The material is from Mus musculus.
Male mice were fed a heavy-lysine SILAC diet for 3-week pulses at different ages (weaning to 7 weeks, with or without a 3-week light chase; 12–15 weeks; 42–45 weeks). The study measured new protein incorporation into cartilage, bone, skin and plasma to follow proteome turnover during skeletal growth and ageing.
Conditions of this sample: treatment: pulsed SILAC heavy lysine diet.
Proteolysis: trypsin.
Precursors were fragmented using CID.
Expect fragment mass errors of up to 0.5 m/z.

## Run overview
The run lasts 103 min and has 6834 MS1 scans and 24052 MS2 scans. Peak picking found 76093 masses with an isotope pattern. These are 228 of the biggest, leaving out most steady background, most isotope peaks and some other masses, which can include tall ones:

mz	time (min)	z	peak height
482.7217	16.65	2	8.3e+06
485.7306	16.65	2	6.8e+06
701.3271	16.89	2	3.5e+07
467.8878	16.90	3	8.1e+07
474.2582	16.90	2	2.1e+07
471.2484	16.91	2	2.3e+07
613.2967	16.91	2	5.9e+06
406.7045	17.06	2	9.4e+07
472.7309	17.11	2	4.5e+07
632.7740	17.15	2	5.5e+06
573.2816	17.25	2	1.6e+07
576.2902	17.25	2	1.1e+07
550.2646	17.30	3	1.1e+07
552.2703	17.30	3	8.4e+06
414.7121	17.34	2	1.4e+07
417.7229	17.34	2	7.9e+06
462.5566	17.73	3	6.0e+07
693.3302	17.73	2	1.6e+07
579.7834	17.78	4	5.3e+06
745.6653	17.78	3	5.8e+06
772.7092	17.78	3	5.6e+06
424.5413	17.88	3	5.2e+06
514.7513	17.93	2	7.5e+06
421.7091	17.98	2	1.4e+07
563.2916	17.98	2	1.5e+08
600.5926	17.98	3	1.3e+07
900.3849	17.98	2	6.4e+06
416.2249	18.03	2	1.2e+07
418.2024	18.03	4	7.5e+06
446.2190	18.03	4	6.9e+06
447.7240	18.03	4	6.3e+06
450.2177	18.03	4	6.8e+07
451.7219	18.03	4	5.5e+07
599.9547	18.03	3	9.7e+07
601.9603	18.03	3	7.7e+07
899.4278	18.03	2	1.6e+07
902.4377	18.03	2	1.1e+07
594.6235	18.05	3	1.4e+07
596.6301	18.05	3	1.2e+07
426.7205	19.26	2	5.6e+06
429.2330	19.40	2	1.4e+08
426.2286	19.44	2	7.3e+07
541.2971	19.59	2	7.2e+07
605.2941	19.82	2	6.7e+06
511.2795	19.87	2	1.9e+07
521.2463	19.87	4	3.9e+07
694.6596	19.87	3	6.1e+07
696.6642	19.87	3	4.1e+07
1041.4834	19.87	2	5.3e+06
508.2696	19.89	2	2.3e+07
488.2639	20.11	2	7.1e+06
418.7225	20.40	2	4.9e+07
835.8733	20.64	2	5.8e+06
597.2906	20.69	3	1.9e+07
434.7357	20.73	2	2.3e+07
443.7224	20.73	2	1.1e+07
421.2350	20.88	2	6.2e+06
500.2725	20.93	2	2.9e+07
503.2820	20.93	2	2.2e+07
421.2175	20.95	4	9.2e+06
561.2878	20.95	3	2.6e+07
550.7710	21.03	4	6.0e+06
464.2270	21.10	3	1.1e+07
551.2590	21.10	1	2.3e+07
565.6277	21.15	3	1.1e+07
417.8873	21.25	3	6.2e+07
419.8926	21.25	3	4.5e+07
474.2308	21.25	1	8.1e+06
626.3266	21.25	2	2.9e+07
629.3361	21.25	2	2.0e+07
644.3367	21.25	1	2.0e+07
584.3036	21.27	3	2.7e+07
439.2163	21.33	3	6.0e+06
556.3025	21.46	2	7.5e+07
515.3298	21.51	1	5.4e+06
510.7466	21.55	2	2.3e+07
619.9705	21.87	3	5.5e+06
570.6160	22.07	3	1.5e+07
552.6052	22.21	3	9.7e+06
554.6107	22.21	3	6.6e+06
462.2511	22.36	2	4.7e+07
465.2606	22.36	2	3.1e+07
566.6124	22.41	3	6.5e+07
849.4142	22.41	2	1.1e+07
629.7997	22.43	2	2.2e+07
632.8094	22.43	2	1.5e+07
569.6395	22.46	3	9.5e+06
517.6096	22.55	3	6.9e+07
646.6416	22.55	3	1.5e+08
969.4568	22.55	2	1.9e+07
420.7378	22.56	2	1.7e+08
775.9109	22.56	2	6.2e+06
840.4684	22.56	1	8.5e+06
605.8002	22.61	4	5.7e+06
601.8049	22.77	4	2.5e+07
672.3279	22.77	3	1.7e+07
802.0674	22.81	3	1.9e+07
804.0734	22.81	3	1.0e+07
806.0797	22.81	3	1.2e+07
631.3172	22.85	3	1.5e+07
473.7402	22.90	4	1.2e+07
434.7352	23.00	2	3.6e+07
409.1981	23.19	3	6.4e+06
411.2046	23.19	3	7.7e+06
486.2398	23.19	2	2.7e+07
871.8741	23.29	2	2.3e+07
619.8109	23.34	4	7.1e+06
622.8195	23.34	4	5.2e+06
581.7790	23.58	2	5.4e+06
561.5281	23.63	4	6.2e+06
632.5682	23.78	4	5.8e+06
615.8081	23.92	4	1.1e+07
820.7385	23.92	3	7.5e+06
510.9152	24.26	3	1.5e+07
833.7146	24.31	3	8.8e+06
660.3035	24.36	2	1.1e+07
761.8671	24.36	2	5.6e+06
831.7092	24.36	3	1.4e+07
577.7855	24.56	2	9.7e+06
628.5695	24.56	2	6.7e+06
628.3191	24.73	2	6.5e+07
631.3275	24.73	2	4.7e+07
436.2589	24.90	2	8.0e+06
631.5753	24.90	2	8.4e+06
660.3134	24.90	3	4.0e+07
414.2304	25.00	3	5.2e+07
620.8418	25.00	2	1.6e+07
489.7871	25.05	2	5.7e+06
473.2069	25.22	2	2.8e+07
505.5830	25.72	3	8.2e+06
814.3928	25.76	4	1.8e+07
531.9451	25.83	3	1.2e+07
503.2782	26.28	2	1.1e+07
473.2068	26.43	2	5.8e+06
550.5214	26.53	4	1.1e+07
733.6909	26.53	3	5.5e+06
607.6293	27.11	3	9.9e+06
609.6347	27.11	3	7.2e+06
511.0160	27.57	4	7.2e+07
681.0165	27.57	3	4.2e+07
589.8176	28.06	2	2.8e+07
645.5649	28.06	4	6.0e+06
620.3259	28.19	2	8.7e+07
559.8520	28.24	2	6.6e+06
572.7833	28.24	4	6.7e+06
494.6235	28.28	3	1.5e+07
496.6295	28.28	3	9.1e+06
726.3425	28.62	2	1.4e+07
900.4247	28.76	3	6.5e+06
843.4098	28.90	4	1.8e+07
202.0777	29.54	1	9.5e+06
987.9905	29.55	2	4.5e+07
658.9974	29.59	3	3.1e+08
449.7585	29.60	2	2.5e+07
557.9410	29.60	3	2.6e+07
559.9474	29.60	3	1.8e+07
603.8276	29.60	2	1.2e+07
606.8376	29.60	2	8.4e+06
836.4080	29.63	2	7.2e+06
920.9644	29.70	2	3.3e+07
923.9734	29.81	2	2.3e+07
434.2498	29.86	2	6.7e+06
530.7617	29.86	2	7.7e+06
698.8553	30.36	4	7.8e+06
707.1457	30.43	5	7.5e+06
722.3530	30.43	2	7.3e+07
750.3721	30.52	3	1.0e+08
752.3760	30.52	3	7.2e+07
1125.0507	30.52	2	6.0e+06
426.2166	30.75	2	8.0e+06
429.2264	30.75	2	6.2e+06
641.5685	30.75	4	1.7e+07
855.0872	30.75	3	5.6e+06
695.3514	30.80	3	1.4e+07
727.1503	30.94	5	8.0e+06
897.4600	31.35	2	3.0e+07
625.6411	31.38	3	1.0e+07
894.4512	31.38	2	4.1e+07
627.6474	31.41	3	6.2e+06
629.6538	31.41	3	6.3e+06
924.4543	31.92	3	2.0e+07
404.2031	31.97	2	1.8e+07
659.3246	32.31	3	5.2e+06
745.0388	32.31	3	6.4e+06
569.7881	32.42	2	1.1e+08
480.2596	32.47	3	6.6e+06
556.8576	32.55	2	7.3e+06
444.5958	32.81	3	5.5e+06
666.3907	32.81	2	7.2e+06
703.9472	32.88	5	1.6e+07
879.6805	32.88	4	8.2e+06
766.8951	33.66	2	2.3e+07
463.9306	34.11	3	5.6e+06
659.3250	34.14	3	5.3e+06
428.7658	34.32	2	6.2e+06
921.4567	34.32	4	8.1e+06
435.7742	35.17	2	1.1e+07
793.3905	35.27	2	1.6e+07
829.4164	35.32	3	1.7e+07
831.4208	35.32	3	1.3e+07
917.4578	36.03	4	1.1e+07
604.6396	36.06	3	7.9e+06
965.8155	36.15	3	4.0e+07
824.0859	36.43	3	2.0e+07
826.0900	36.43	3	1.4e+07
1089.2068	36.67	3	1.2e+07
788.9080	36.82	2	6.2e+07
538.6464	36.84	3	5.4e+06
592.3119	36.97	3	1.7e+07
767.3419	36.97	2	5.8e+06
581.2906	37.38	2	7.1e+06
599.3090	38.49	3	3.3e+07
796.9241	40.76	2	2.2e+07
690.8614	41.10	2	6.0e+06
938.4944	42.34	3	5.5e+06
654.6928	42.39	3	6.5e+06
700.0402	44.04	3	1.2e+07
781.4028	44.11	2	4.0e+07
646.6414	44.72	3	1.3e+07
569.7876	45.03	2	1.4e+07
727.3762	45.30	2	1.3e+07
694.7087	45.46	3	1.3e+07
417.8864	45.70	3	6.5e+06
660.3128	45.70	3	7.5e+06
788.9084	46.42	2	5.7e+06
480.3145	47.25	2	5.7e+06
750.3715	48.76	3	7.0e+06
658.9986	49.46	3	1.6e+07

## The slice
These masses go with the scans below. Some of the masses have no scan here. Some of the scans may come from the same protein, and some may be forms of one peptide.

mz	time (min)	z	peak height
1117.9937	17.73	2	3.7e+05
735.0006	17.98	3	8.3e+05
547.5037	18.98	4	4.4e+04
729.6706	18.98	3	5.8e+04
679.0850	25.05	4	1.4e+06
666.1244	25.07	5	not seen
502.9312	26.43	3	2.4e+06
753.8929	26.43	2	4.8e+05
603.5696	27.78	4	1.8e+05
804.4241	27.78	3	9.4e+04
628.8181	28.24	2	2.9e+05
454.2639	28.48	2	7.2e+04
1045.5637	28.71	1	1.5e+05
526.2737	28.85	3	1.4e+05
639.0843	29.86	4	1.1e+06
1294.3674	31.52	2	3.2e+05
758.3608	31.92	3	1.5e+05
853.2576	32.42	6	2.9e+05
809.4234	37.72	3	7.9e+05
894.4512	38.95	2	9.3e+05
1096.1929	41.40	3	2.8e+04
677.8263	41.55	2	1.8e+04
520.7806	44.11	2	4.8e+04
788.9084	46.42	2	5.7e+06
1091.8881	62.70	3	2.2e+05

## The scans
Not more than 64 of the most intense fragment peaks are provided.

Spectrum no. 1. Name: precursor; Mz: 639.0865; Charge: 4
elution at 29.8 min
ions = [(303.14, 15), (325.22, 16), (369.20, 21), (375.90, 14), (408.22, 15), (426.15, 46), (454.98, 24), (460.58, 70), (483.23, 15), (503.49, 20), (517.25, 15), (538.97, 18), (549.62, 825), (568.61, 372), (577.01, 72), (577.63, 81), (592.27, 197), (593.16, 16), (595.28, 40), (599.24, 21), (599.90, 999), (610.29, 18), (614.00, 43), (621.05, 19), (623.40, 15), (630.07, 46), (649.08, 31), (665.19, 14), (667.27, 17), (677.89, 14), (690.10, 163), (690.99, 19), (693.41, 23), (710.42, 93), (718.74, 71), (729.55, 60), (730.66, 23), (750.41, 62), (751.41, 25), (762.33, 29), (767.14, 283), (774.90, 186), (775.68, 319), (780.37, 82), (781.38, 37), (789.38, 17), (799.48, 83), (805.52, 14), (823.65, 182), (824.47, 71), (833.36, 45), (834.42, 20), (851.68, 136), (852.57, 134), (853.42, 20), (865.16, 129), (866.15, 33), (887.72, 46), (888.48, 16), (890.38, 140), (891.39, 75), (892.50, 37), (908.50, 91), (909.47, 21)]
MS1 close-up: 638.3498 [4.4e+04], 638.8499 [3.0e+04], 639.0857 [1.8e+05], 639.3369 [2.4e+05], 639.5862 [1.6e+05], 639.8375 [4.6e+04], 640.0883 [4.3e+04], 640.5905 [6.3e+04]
Putative IDs: none found

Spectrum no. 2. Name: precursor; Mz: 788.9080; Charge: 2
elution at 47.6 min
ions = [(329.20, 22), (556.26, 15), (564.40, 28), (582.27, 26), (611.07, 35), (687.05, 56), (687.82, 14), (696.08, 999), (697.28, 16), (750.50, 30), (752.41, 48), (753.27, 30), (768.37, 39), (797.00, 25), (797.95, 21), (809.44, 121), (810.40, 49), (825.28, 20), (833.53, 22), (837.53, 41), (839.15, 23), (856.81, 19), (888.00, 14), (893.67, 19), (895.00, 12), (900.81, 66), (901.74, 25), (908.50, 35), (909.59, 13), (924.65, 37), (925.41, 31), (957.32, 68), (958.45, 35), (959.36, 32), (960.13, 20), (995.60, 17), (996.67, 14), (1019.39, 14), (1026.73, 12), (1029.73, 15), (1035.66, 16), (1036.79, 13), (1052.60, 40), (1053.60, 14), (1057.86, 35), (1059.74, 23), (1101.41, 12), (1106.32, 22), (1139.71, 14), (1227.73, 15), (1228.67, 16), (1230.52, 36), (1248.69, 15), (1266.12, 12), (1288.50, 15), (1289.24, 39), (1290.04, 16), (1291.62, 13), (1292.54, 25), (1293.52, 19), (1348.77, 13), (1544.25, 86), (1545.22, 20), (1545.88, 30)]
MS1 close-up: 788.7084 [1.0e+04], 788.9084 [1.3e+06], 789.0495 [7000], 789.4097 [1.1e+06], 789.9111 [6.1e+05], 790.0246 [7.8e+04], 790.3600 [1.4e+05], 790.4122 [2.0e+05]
Putative IDs:
* GEP[Oxidation]GPAGSVGPVGAVGPR | 70%
* another sequence or form | 30%
Source protein: Collagen alpha-2(I) chain (Col1a2, Q01149), if the peptide is right
Marked peaks:
y3+: 329.20
y8+: 752.41
y9+: 809.44
y10+: 908.50
y12+: 1052.60
y14++: 611.07
y16++: 696.08
b7+: 582.27
b9+: 768.37
b15-H2O+: 1230.52
y8+ 13C: 753.27
y9+ 13C: 810.40
y10+ 13C: 909.59
y12+ 13C: 1053.60

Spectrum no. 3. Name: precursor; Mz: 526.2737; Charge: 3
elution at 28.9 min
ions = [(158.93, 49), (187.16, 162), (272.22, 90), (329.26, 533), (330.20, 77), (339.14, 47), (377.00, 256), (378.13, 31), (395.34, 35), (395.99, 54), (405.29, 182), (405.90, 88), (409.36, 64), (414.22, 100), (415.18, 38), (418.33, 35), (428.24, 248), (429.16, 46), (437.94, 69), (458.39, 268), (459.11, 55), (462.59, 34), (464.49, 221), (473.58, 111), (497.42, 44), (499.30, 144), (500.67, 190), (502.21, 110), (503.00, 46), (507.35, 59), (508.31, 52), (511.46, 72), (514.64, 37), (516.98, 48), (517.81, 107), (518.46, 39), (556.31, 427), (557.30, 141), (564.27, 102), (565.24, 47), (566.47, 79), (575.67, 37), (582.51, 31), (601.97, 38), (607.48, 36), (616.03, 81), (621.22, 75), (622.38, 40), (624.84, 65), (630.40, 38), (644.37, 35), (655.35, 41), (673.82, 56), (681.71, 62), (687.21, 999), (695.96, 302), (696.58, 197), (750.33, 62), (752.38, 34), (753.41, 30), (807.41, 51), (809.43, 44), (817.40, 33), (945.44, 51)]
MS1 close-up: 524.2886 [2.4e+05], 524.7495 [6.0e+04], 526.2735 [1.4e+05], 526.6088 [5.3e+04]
Putative IDs: unidentified

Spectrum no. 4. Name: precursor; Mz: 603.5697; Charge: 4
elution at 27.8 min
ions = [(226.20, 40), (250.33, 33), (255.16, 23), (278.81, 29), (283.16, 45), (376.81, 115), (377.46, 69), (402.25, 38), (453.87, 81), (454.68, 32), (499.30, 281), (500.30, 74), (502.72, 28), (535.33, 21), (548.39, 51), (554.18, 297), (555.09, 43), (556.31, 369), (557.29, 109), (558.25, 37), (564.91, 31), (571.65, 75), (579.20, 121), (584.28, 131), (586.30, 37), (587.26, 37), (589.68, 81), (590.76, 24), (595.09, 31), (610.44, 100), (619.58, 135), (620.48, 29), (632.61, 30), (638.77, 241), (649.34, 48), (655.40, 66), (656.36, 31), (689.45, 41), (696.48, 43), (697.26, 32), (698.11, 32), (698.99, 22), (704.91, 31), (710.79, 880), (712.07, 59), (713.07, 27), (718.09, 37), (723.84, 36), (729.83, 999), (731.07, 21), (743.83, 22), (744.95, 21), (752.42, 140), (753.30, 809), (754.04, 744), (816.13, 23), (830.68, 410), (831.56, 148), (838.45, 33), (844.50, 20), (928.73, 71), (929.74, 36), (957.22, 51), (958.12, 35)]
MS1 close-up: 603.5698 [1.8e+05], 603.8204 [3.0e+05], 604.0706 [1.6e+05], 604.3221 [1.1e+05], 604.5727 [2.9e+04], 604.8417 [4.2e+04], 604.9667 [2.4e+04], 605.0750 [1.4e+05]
Putative IDs:
* GPAGPSGPVGKDGRSGQPGPVGPAGVR | 99%
Source protein: Collagen alpha-2(I) chain (Col1a2, Q01149)
Marked peaks:
y4+: 402.25
y5+: 499.30
y6+: 556.31
y7+: 655.40
y8+: 752.42
y8++: 376.81
y13++: 589.68
y15++: 696.48
y16++: 754.04
y23+++: 710.79
y24+++: 729.83
b3+: 226.20
b4+: 283.16
b16++: 689.45
b19++: 830.68
b19+++: 554.18
b21+++: 619.58
b22+++: 638.77
b17++ or y25+++: 753.30
y5+ 13C: 500.30
y6+ 13C: 557.29
y7+ 13C: 656.36

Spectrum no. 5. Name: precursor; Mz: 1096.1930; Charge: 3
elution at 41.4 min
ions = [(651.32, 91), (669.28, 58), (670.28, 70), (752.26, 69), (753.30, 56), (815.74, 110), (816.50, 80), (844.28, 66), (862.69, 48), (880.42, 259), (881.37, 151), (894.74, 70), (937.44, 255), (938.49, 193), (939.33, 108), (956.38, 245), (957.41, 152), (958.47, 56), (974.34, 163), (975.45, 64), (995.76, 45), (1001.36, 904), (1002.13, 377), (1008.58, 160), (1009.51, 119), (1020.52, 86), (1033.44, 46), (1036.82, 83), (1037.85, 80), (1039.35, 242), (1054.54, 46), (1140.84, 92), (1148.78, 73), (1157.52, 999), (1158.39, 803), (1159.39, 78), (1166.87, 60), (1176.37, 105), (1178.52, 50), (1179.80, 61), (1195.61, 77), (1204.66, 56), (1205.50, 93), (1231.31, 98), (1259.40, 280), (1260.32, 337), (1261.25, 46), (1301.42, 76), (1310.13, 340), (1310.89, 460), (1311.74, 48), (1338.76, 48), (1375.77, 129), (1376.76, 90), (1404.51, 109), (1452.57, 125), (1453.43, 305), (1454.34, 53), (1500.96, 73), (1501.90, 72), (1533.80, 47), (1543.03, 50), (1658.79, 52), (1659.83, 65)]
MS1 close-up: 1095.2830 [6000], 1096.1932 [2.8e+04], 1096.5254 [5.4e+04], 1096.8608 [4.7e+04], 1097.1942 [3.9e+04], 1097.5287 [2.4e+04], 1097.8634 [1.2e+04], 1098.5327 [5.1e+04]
Putative IDs:
* GDGGPPGMTGFP[Oxidation]GAAGRTGPP[Oxidation]GPSGIAGPP[Oxidation]GPP[Oxidation]GAAGK | 35%
* another sequence or form | 65%
Source protein: Collagen alpha-2(I) chain (Col1a2, Q01149), if the peptide is right
Marked peaks:
y8+: 670.28
y10+: 880.42
y11+: 937.44
y12+: 1008.58
y14+: 1178.52
y19++: 815.74
y21++: 894.74
y23++: 1001.36
y24++: 1036.82
y27++: 1157.52
y29++: 1259.40
y30++: 1310.13
y33++: 1452.57
y34++: 1500.96
b8+: 669.28
b11+: 974.34
b8-H2O+: 651.32
b9-H2O+: 752.26
b11-H2O+: 956.38
y10+ 13C: 881.37
y11+ 13C: 938.49
b11-H2O+ 13C: 957.41
b11+ 13C: 975.45
y12+ 13C: 1009.51

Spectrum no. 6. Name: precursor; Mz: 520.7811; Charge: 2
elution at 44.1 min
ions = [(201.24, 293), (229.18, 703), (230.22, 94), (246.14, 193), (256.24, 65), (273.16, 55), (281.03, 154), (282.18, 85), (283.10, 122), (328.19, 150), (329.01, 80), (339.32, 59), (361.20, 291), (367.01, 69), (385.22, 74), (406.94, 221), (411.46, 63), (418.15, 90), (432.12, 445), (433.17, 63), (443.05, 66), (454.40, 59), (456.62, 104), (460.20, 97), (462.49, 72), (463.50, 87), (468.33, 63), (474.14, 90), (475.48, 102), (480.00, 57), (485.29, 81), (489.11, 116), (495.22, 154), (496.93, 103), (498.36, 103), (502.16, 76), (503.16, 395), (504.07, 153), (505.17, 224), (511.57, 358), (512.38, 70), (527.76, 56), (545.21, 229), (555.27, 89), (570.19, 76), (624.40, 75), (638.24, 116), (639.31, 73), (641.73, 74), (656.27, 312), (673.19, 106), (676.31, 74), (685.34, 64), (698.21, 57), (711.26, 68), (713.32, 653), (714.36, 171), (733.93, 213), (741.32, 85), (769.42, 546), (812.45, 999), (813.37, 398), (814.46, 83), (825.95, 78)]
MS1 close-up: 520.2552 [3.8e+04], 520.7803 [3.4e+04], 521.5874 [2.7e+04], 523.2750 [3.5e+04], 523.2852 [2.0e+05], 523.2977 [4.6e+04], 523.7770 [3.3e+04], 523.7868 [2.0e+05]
Putative IDs:
* VEVGPVC[Carbamidomethyl]FK[Label:13C(6)] | 99%
Source protein: Collagen alpha-2(I) chain (Col1a2, Q01149)
Marked peaks:
y3+: 460.20
y5+: 656.27
y6+: 713.32
y7+: 812.45
y7++: 406.94
b2+: 229.18
b3+: 328.19
b4+: 385.22
b7+: 741.32
y2-NH3+: 283.10
a2+: 201.24
p-H2O++: 511.57
y6+ 13C: 714.36
y7+ 13C: 813.37

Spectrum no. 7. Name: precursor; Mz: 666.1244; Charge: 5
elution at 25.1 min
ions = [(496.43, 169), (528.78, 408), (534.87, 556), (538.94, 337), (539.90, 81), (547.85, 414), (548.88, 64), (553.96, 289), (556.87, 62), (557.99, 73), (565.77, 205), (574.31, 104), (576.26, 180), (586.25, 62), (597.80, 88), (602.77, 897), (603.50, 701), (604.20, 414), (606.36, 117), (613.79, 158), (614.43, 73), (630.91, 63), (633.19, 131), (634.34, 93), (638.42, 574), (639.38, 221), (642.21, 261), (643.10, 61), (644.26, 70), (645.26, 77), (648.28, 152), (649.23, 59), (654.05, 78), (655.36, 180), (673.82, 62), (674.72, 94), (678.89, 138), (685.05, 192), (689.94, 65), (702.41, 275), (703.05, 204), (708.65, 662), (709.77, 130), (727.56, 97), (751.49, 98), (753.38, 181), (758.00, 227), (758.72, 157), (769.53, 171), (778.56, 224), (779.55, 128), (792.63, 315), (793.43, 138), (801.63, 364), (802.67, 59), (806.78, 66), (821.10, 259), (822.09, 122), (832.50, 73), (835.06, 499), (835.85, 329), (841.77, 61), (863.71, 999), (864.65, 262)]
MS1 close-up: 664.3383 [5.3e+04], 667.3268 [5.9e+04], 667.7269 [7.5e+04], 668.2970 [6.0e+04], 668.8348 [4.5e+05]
Putative IDs:
* DGQP[Oxidation]GHKGERGYP[Oxidation]GSIGPTGAAGAP[Oxidation]GPHGSVGPAGK | 30%
* another sequence or form | 70%
Source protein: Collagen alpha-2(I) chain (Col1a2, Q01149), if the peptide is right
Marked peaks:
y12++: 538.94
y19++: 801.63
y19+++: 534.87
b15++: 778.56
b16++: 835.06
b17++: 863.71
b22+++: 708.65

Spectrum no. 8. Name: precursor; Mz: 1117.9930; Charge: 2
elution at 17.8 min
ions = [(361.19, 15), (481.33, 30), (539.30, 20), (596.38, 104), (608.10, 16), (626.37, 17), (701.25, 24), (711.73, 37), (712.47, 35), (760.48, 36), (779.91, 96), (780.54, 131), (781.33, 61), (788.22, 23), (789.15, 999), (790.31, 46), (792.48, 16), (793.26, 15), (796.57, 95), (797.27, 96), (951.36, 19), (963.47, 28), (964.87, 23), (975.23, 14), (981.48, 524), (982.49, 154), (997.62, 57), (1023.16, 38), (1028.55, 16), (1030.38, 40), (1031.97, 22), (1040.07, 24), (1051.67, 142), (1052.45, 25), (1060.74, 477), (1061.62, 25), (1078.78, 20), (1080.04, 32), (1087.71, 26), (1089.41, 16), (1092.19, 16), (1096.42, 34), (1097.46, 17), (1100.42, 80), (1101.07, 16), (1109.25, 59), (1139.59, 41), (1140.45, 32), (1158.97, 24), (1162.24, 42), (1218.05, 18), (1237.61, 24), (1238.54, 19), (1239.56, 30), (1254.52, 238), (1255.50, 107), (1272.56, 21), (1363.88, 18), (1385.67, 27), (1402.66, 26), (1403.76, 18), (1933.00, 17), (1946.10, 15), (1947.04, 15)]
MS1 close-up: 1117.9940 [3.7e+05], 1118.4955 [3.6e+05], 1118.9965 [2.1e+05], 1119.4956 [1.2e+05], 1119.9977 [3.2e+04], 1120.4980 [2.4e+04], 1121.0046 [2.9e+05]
Putative IDs:
* DGNP[Oxidation]GSDGPP[Oxidation]GRDGQP[Oxidation]GHKGER | 40%
* another sequence or form | 60%
Source protein: Collagen alpha-2(I) chain (Col1a2, Q01149), if the peptide is right
Marked peaks:
y3+: 361.19
y5+: 626.37
y7+: 796.57
y9+: 981.48
y10+: 1096.42
y14++: 760.48
y15++: 789.15
y20++: 1031.97
y21++: 1060.74
b12+: 1139.59
b13+: 1254.52
y9-H2O+: 963.47
y15-H2O++: 779.91
y20-H2O++: 1023.16
y21-H2O++: 1051.67
b13-NH3+: 1237.61
p-H2O++: 1109.25
y9+ 13C: 982.49
y10+ 13C: 1097.46
b12+ 13C: 1140.45
b13-NH3+ 13C: 1238.54
b13+ 13C: 1255.50

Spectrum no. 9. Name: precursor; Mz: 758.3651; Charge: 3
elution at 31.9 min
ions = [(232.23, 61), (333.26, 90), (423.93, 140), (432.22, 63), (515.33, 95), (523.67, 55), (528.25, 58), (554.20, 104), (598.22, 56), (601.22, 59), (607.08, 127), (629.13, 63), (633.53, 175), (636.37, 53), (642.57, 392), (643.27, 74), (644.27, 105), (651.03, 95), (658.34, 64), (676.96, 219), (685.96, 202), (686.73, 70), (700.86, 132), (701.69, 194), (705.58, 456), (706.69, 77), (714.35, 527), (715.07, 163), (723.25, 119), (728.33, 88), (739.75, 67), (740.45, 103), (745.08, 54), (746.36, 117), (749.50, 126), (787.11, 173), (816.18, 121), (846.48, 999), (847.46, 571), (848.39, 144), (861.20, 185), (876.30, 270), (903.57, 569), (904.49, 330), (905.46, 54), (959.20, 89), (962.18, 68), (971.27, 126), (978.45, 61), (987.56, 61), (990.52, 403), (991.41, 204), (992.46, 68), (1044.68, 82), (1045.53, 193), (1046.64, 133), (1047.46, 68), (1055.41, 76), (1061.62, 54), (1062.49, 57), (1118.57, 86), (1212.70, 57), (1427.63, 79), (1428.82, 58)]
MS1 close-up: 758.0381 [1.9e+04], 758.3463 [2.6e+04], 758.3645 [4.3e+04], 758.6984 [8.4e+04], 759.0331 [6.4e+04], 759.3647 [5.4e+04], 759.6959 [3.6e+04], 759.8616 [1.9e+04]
Putative IDs:
* GDQGPVGRTGETGASGPP[Oxidation]GFVGEK | 40%
* another sequence or form | 60%
Source protein: Collagen alpha-2(I) chain (Col1a2, Q01149), if the peptide is right
Marked peaks:
y3+: 333.26
y4+: 432.22
y6+: 636.37
y7+: 749.50
y8+: 846.48
y8++: 423.93
y9+: 903.57
y10+: 990.52
y11+: 1061.62
y12+: 1118.57
y23+++: 739.75
b6+: 554.20
b13+: 1212.70
b13++: 607.08
b14++: 642.57
b15++: 685.96
b16+: 1427.63
b16++: 714.35
b21++: 971.27
y11-NH3+: 1044.68
y16-H2O++: 745.08
b15-H2O++: 676.96
b16-H2O++: 705.58
b21-H2O++: 962.18
b14-H2O++ or y20-H2O+++: 633.53
y8+ 13C: 847.46
y9+ 13C: 904.49
y10+ 13C: 991.41
b16+ 13C: 1428.82

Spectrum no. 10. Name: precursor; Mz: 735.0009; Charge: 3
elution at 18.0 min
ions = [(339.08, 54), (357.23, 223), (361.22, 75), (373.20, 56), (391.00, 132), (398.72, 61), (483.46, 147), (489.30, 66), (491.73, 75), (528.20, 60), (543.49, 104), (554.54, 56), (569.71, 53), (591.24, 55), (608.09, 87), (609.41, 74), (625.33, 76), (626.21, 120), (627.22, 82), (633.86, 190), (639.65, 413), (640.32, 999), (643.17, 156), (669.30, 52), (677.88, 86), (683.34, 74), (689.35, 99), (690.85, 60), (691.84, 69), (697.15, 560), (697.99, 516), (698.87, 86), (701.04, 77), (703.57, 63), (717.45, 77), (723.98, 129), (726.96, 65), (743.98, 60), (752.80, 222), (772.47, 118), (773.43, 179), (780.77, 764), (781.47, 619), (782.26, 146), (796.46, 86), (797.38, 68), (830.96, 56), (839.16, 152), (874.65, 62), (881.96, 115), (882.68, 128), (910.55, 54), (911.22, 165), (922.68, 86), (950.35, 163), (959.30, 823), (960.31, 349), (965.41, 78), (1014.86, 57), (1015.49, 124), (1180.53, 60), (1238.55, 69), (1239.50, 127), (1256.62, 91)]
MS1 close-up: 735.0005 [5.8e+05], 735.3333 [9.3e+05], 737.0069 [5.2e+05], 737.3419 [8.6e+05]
Putative IDs: not identified

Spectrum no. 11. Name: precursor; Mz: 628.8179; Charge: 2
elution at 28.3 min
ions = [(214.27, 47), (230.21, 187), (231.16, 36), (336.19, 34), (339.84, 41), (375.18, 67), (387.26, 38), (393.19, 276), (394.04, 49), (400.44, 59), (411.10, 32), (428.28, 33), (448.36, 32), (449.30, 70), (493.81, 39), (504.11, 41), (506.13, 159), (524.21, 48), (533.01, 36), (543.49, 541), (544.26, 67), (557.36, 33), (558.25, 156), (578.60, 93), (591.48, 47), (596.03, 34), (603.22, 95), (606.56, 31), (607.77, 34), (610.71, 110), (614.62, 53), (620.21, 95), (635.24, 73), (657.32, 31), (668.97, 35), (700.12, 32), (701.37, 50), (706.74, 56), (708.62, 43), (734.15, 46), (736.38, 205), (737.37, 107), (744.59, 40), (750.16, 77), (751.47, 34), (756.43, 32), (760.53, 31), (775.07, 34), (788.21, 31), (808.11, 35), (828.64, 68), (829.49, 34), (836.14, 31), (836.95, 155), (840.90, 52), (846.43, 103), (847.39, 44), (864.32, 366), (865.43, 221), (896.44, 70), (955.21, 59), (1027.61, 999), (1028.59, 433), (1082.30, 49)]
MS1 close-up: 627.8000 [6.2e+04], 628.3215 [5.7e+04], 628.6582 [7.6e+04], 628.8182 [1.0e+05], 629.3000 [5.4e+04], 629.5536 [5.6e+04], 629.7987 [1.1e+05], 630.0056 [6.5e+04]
Putative IDs:
* TKYQTELSMR | 99%
Source protein: Keratin, type I cuticular Ha4 (Krt34, Q9D646) (or a close relative)
Marked peaks:
y4+: 506.13
y5+: 635.24
y6+: 736.38
y7+: 864.32
y8+: 1027.61
y9++: 578.60
b2+: 230.21
b6+: 751.47
b4-NH3+: 504.11
y3+ or b3+: 393.19
b7-H2O+ or y7-H2O+: 846.43
y6+ 13C: 737.37
y7+ 13C: 865.43
y8+ 13C: 1028.59

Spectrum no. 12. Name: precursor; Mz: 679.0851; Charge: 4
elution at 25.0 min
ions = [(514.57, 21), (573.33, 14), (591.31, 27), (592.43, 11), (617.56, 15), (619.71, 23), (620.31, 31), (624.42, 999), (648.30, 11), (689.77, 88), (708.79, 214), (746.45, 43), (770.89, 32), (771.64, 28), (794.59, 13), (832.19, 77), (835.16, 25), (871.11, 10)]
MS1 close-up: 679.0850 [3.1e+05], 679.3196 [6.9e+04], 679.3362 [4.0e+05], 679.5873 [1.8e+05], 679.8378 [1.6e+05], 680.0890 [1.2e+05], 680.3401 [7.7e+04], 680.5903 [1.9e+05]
Putative IDs:
* GYP[Oxidation]GSIGPTGAAGAP[Oxidation]GPHGSVGPAGKHGNR | 30%
* another sequence or form | 70%
Source protein: Collagen alpha-2(I) chain (Col1a2, Q01149), if the peptide is right
Marked peaks:
y16++: 770.89
y18++: 835.16
y23+++: 689.77
y24+++: 708.79
b6+: 591.31
a7+: 620.31
b6+ 13C: 592.43

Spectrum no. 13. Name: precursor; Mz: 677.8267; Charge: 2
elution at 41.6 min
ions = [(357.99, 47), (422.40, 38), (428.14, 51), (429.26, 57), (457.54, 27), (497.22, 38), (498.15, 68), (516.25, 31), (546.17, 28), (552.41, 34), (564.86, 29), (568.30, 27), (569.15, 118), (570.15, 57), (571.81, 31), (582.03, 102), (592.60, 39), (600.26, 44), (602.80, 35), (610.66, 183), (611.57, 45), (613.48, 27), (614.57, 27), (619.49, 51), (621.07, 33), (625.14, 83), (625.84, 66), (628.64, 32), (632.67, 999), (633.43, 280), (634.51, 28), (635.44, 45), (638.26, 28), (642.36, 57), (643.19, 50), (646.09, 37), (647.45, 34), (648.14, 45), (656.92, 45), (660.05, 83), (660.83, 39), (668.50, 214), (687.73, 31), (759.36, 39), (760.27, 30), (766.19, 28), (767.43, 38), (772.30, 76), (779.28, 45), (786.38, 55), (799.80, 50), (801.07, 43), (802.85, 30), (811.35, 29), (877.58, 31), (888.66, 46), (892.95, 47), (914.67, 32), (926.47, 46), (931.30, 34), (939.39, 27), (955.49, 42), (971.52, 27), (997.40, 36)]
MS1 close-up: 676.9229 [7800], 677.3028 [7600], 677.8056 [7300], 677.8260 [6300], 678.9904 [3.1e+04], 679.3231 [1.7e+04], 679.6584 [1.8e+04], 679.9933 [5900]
Putative IDs:
* DELADEIANSSGK[Label:13C(6)] | 50%
* another sequence or form | 50%
Source protein: Myosin-9 (Myh9, Q8VDD5), if the peptide is right
Marked peaks:
y5+: 498.15
y6+: 569.15
y8+: 811.35
y9+: 926.47
y10+: 997.40
b3+: 357.99
b4+: 429.26
b7+: 786.38
b9+: 971.52
a5+: 516.25
p-H2O++: 668.50
y6+ 13C: 570.15

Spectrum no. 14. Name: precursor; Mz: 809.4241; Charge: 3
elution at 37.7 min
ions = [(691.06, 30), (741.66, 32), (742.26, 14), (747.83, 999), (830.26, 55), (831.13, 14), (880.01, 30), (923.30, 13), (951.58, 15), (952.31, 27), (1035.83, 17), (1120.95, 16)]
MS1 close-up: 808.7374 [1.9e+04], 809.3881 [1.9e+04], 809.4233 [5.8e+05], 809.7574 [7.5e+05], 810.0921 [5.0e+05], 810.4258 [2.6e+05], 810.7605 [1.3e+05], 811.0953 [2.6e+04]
Putative IDs:
* GEP[Oxidation]GPAGSVGPVGAVGPRGPSGPQGIR | 35%
* another sequence or form | 65%
Source protein: Collagen alpha-2(I) chain (Col1a2, Q01149), if the peptide is right
Marked peaks:
y18++: 830.26
y23+++: 691.06
y25+++: 747.83

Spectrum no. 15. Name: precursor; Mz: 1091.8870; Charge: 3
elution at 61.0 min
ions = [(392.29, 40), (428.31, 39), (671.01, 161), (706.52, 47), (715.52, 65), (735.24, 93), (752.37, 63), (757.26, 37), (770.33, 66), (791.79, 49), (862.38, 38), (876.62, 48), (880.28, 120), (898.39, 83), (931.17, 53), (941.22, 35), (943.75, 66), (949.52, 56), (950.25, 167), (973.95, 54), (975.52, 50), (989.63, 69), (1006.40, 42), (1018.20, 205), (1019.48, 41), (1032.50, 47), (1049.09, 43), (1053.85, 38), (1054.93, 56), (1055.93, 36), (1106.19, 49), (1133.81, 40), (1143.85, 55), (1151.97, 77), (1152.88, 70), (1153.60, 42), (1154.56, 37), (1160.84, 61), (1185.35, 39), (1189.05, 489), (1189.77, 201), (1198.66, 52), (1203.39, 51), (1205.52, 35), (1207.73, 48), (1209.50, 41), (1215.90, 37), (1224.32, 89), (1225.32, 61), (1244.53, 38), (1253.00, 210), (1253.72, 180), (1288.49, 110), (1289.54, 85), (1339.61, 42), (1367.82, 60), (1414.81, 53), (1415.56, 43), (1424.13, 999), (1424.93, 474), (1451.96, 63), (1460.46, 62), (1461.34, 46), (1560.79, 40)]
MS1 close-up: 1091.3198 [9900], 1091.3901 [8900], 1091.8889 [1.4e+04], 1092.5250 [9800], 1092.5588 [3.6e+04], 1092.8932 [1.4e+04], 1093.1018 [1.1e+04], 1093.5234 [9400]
Putative IDs:
* GPSGEP[Oxidation]GTAGAP[Oxidation]GTAGPQGLLGAP[Oxidation]GILGLP[Oxidation]GSRGER | 35%
* another sequence or form | 65%
Source protein: Collagen alpha-2(I) chain (Col1a2, Q01149), if the peptide is right
Marked peaks:
y13++: 671.01
y14++: 706.52
y15++: 735.24
y18++: 876.62
y25++: 1189.05
y26++: 1224.32
y27++: 1253.00
y28++: 1288.49
y31++: 1424.13
b5+: 428.31
b9+: 770.33
b11+: 898.39
y11-NH3+: 1153.60
b9-H2O+: 752.37
b11-H2O+: 880.28
y11-NH3+ 13C: 1154.56

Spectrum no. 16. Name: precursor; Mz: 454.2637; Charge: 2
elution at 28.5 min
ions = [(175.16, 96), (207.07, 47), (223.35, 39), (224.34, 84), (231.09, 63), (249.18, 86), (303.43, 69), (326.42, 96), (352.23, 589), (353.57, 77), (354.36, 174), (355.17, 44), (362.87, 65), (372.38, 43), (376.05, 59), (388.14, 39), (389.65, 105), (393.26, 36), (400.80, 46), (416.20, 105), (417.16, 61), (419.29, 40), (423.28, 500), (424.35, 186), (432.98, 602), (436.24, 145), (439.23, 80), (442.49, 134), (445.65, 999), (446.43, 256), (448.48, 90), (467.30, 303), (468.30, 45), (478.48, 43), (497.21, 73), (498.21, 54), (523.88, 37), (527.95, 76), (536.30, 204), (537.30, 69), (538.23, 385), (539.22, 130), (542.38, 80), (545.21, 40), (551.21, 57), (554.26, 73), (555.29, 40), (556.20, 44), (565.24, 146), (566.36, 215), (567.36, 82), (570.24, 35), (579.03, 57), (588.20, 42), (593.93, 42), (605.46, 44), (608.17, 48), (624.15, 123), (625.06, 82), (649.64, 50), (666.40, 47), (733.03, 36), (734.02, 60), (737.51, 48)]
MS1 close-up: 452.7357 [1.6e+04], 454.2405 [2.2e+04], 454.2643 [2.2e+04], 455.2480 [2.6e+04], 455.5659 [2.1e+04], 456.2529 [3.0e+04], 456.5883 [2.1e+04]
Putative IDs:
* EEILAQAK[Label:13C(6)] | 99%
Source protein: Myosin-9 (Myh9, Q8VDD5)
Marked peaks:
y2+: 224.34
y3+: 352.23
y4+: 423.28
y5+: 536.30
y7++: 389.65
b5+: 556.20
b3-H2O+: 354.36
b4-H2O+: 467.30
b5-H2O+: 538.23
b6-H2O+: 666.40
b7-H2O+: 737.51
a2+: 231.09
p-H2O++: 445.65
b3-H2O+ 13C: 355.17
y4+ 13C: 424.35
b4-H2O+ 13C: 468.30
y5+ 13C: 537.30
b5-H2O+ 13C: 539.22

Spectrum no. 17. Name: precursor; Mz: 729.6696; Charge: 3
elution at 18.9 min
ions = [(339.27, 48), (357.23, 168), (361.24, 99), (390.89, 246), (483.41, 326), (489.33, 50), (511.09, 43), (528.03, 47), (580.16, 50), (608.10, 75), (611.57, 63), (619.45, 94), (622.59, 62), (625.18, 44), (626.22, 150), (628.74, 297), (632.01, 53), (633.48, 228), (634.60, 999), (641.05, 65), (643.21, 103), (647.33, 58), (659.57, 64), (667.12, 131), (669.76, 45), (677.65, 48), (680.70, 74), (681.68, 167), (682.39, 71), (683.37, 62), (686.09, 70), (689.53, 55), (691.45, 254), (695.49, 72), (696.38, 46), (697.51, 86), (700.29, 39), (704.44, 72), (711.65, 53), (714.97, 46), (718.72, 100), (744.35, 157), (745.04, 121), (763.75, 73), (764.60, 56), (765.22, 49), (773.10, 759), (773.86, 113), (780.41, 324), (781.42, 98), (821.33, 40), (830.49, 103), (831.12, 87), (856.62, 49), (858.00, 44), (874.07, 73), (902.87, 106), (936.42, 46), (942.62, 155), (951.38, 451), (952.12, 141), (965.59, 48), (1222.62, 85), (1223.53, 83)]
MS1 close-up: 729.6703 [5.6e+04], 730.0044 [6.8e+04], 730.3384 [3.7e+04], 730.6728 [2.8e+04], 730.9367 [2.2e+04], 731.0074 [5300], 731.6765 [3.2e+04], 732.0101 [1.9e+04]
Putative IDs:
* DGNPGSDGPPGRDGQPGHKGER | 99%
Source protein: Collagen alpha-2(I) chain (Col1a2, Q01149)
Marked peaks:
y3+: 361.24
y4+: 489.33
y7+: 780.41
y7++: 390.89
y9+: 965.59
y9++: 483.41
y12++: 647.33
y15++: 773.10
y16++: 830.49
y17++: 874.07
y18++: 902.87
y19+++: 634.60
y21+++: 691.45
b7+: 643.21
b8+: 700.29
b11+: 951.38
b13+: 1222.62
b15++: 704.44
b20++: 942.62
b7-H2O+: 625.18
b7-NH3+ or y5+: 626.22
b13+ 13C: 1223.53

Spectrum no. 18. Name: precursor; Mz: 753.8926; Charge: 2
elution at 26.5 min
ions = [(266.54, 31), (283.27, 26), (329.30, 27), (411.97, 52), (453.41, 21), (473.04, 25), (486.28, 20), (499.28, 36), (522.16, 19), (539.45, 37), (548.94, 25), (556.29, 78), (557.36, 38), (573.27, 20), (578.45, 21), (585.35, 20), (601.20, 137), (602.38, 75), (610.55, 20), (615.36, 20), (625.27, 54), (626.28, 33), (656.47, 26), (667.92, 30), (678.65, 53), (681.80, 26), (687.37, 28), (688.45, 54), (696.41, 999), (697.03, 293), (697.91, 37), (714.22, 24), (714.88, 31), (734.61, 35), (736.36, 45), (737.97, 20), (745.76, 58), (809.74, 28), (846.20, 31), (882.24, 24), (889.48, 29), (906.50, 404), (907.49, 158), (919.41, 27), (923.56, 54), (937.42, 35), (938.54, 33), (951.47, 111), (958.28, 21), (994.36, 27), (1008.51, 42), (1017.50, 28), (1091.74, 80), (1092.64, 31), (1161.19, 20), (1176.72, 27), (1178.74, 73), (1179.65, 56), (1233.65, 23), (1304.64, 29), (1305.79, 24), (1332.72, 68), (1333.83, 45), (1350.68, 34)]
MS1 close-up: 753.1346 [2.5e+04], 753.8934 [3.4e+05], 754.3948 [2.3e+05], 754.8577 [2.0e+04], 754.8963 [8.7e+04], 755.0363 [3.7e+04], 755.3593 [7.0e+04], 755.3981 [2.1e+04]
Relative to scan 4, the neutral mass is about 904.48 Da lighter. The peaks in common include that scan's y5+, y6+ and y15++.
Putative IDs:
* DGRSGQPGPVGPAGVR | 99%
Source protein: Collagen alpha-2(I) chain (Col1a2, Q01149)
Marked peaks:
y5+: 499.28
y6+: 556.29
y10+: 906.50
y12+: 1091.74
y13+: 1178.74
y14++: 667.92
y15++: 696.41
b6+: 601.20
b10+: 951.47
b11+: 1008.51
b14+: 1233.65
b15+: 1332.72
y10-NH3+: 889.48
y11-NH3+: 1017.50
a6+: 573.27
a15+: 1304.64
y6+ 13C: 557.36
y10+ 13C: 907.49
y12+ 13C: 1092.64
y13+ 13C: 1179.65
b15+ 13C: 1333.83

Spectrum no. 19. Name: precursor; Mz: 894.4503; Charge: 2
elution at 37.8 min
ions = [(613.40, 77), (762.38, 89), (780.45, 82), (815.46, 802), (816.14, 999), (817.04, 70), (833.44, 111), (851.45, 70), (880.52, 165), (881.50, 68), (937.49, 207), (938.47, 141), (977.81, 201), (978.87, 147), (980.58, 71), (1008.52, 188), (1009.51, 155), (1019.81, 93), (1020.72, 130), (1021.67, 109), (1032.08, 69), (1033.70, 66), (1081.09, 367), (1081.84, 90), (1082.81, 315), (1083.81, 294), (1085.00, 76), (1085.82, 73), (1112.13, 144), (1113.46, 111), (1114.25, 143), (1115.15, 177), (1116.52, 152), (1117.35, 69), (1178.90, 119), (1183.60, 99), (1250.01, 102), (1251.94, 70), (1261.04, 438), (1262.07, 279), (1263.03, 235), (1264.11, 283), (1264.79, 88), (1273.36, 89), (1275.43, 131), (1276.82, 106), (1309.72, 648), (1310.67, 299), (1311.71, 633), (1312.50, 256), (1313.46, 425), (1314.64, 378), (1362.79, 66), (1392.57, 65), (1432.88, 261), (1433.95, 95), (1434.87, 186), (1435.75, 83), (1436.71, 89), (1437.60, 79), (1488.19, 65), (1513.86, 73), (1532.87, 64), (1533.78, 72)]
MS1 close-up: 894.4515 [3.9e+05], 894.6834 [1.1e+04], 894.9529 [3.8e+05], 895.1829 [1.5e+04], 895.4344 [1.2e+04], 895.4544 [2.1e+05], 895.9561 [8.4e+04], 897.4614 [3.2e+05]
Putative IDs:
* TGPP[Oxidation]GPSGIAGPP[Oxidation]GPP[Oxidation]GAAGK | 30%
* another sequence or form | 70%
Source protein: Collagen alpha-2(I) chain (Col1a2, Q01149), if the peptide is right
Marked peaks:
y7+: 613.40
y10+: 880.52
y11+: 937.49
y12+: 1008.52
y16+: 1362.79
y18+: 1532.87
y19++: 815.46
b9+: 780.45
b10+: 851.45
b18+: 1513.86
b9-H2O+: 762.38
b10-H2O+: 833.44
y10+ 13C: 881.50
y11+ 13C: 938.47
y18+ 13C: 1533.78

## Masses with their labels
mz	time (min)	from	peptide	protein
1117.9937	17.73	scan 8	DGNP[Oxidation]GSDGPP[Oxidation]GRDGQP[Oxidation]GHKGER (only a guess)	Col1a2, if the peptide is right
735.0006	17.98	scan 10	unlabelled	-
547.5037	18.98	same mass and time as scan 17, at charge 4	DGNPGSDGPPGRDGQPGHKGER	Col1a2
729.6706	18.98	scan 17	DGNPGSDGPPGRDGQPGHKGER	Col1a2
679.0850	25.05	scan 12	GYP[Oxidation]GSIGPTGAAGAP[Oxidation]GPHGSVGPAGKHGNR (only a guess)	Col1a2, if the peptide is right
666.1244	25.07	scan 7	DGQP[Oxidation]GHKGERGYP[Oxidation]GSIGPTGAAGAP[Oxidation]GPHGSVGPAGK (only a guess)	Col1a2, if the peptide is right
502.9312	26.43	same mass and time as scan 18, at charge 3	DGRSGQPGPVGPAGVR	Col1a2
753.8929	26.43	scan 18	DGRSGQPGPVGPAGVR	Col1a2
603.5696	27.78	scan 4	GPAGPSGPVGKDGRSGQPGPVGPAGVR	Col1a2
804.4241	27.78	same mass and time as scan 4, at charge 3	GPAGPSGPVGKDGRSGQPGPVGPAGVR	Col1a2
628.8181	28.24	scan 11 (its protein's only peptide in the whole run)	TKYQTELSMR	Krt34 (or a close relative) (rests on one peptide)
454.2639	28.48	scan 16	EEILAQAK[Label:13C(6)]	Myh9
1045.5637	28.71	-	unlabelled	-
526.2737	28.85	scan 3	unlabelled	-
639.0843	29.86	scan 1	unlabelled	-
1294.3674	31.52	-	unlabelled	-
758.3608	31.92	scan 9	GDQGPVGRTGETGASGPP[Oxidation]GFVGEK (only a guess)	Col1a2, if the peptide is right
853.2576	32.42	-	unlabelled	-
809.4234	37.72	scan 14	GEP[Oxidation]GPAGSVGPVGAVGPRGPSGPQGIR (only a guess)	Col1a2, if the peptide is right
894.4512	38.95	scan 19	TGPP[Oxidation]GPSGIAGPP[Oxidation]GPP[Oxidation]GAAGK (only a guess)	Col1a2, if the peptide is right
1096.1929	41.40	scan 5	GDGGPPGMTGFP[Oxidation]GAAGRTGPP[Oxidation]GPSGIAGPP[Oxidation]GPP[Oxidation]GAAGK (only a guess)	Col1a2, if the peptide is right
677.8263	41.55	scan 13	DELADEIANSSGK[Label:13C(6)] (only a guess)	Myh9, if the peptide is right
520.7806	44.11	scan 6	VEVGPVC[Carbamidomethyl]FK[Label:13C(6)]	Col1a2
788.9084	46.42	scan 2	GEP[Oxidation]GPAGSVGPVGAVGPR (uncertain)	Col1a2, if the peptide is right
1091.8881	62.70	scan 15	GPSGEP[Oxidation]GTAGAP[Oxidation]GTAGPQGLLGAP[Oxidation]GILGLP[Oxidation]GSRGER (only a guess)	Col1a2, if the peptide is right

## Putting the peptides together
- Scans 4, 6, 17 and 18: 4 peptides of Collagen alpha-2(I) chain (Col1a2, Q01149). These scans cover residues 933-954, 1060-1086 and 1364-1372 of its 1372 residues. Scans 2, 5, 7, 8, 9, 12, 14, 15 and 19 may belong here too.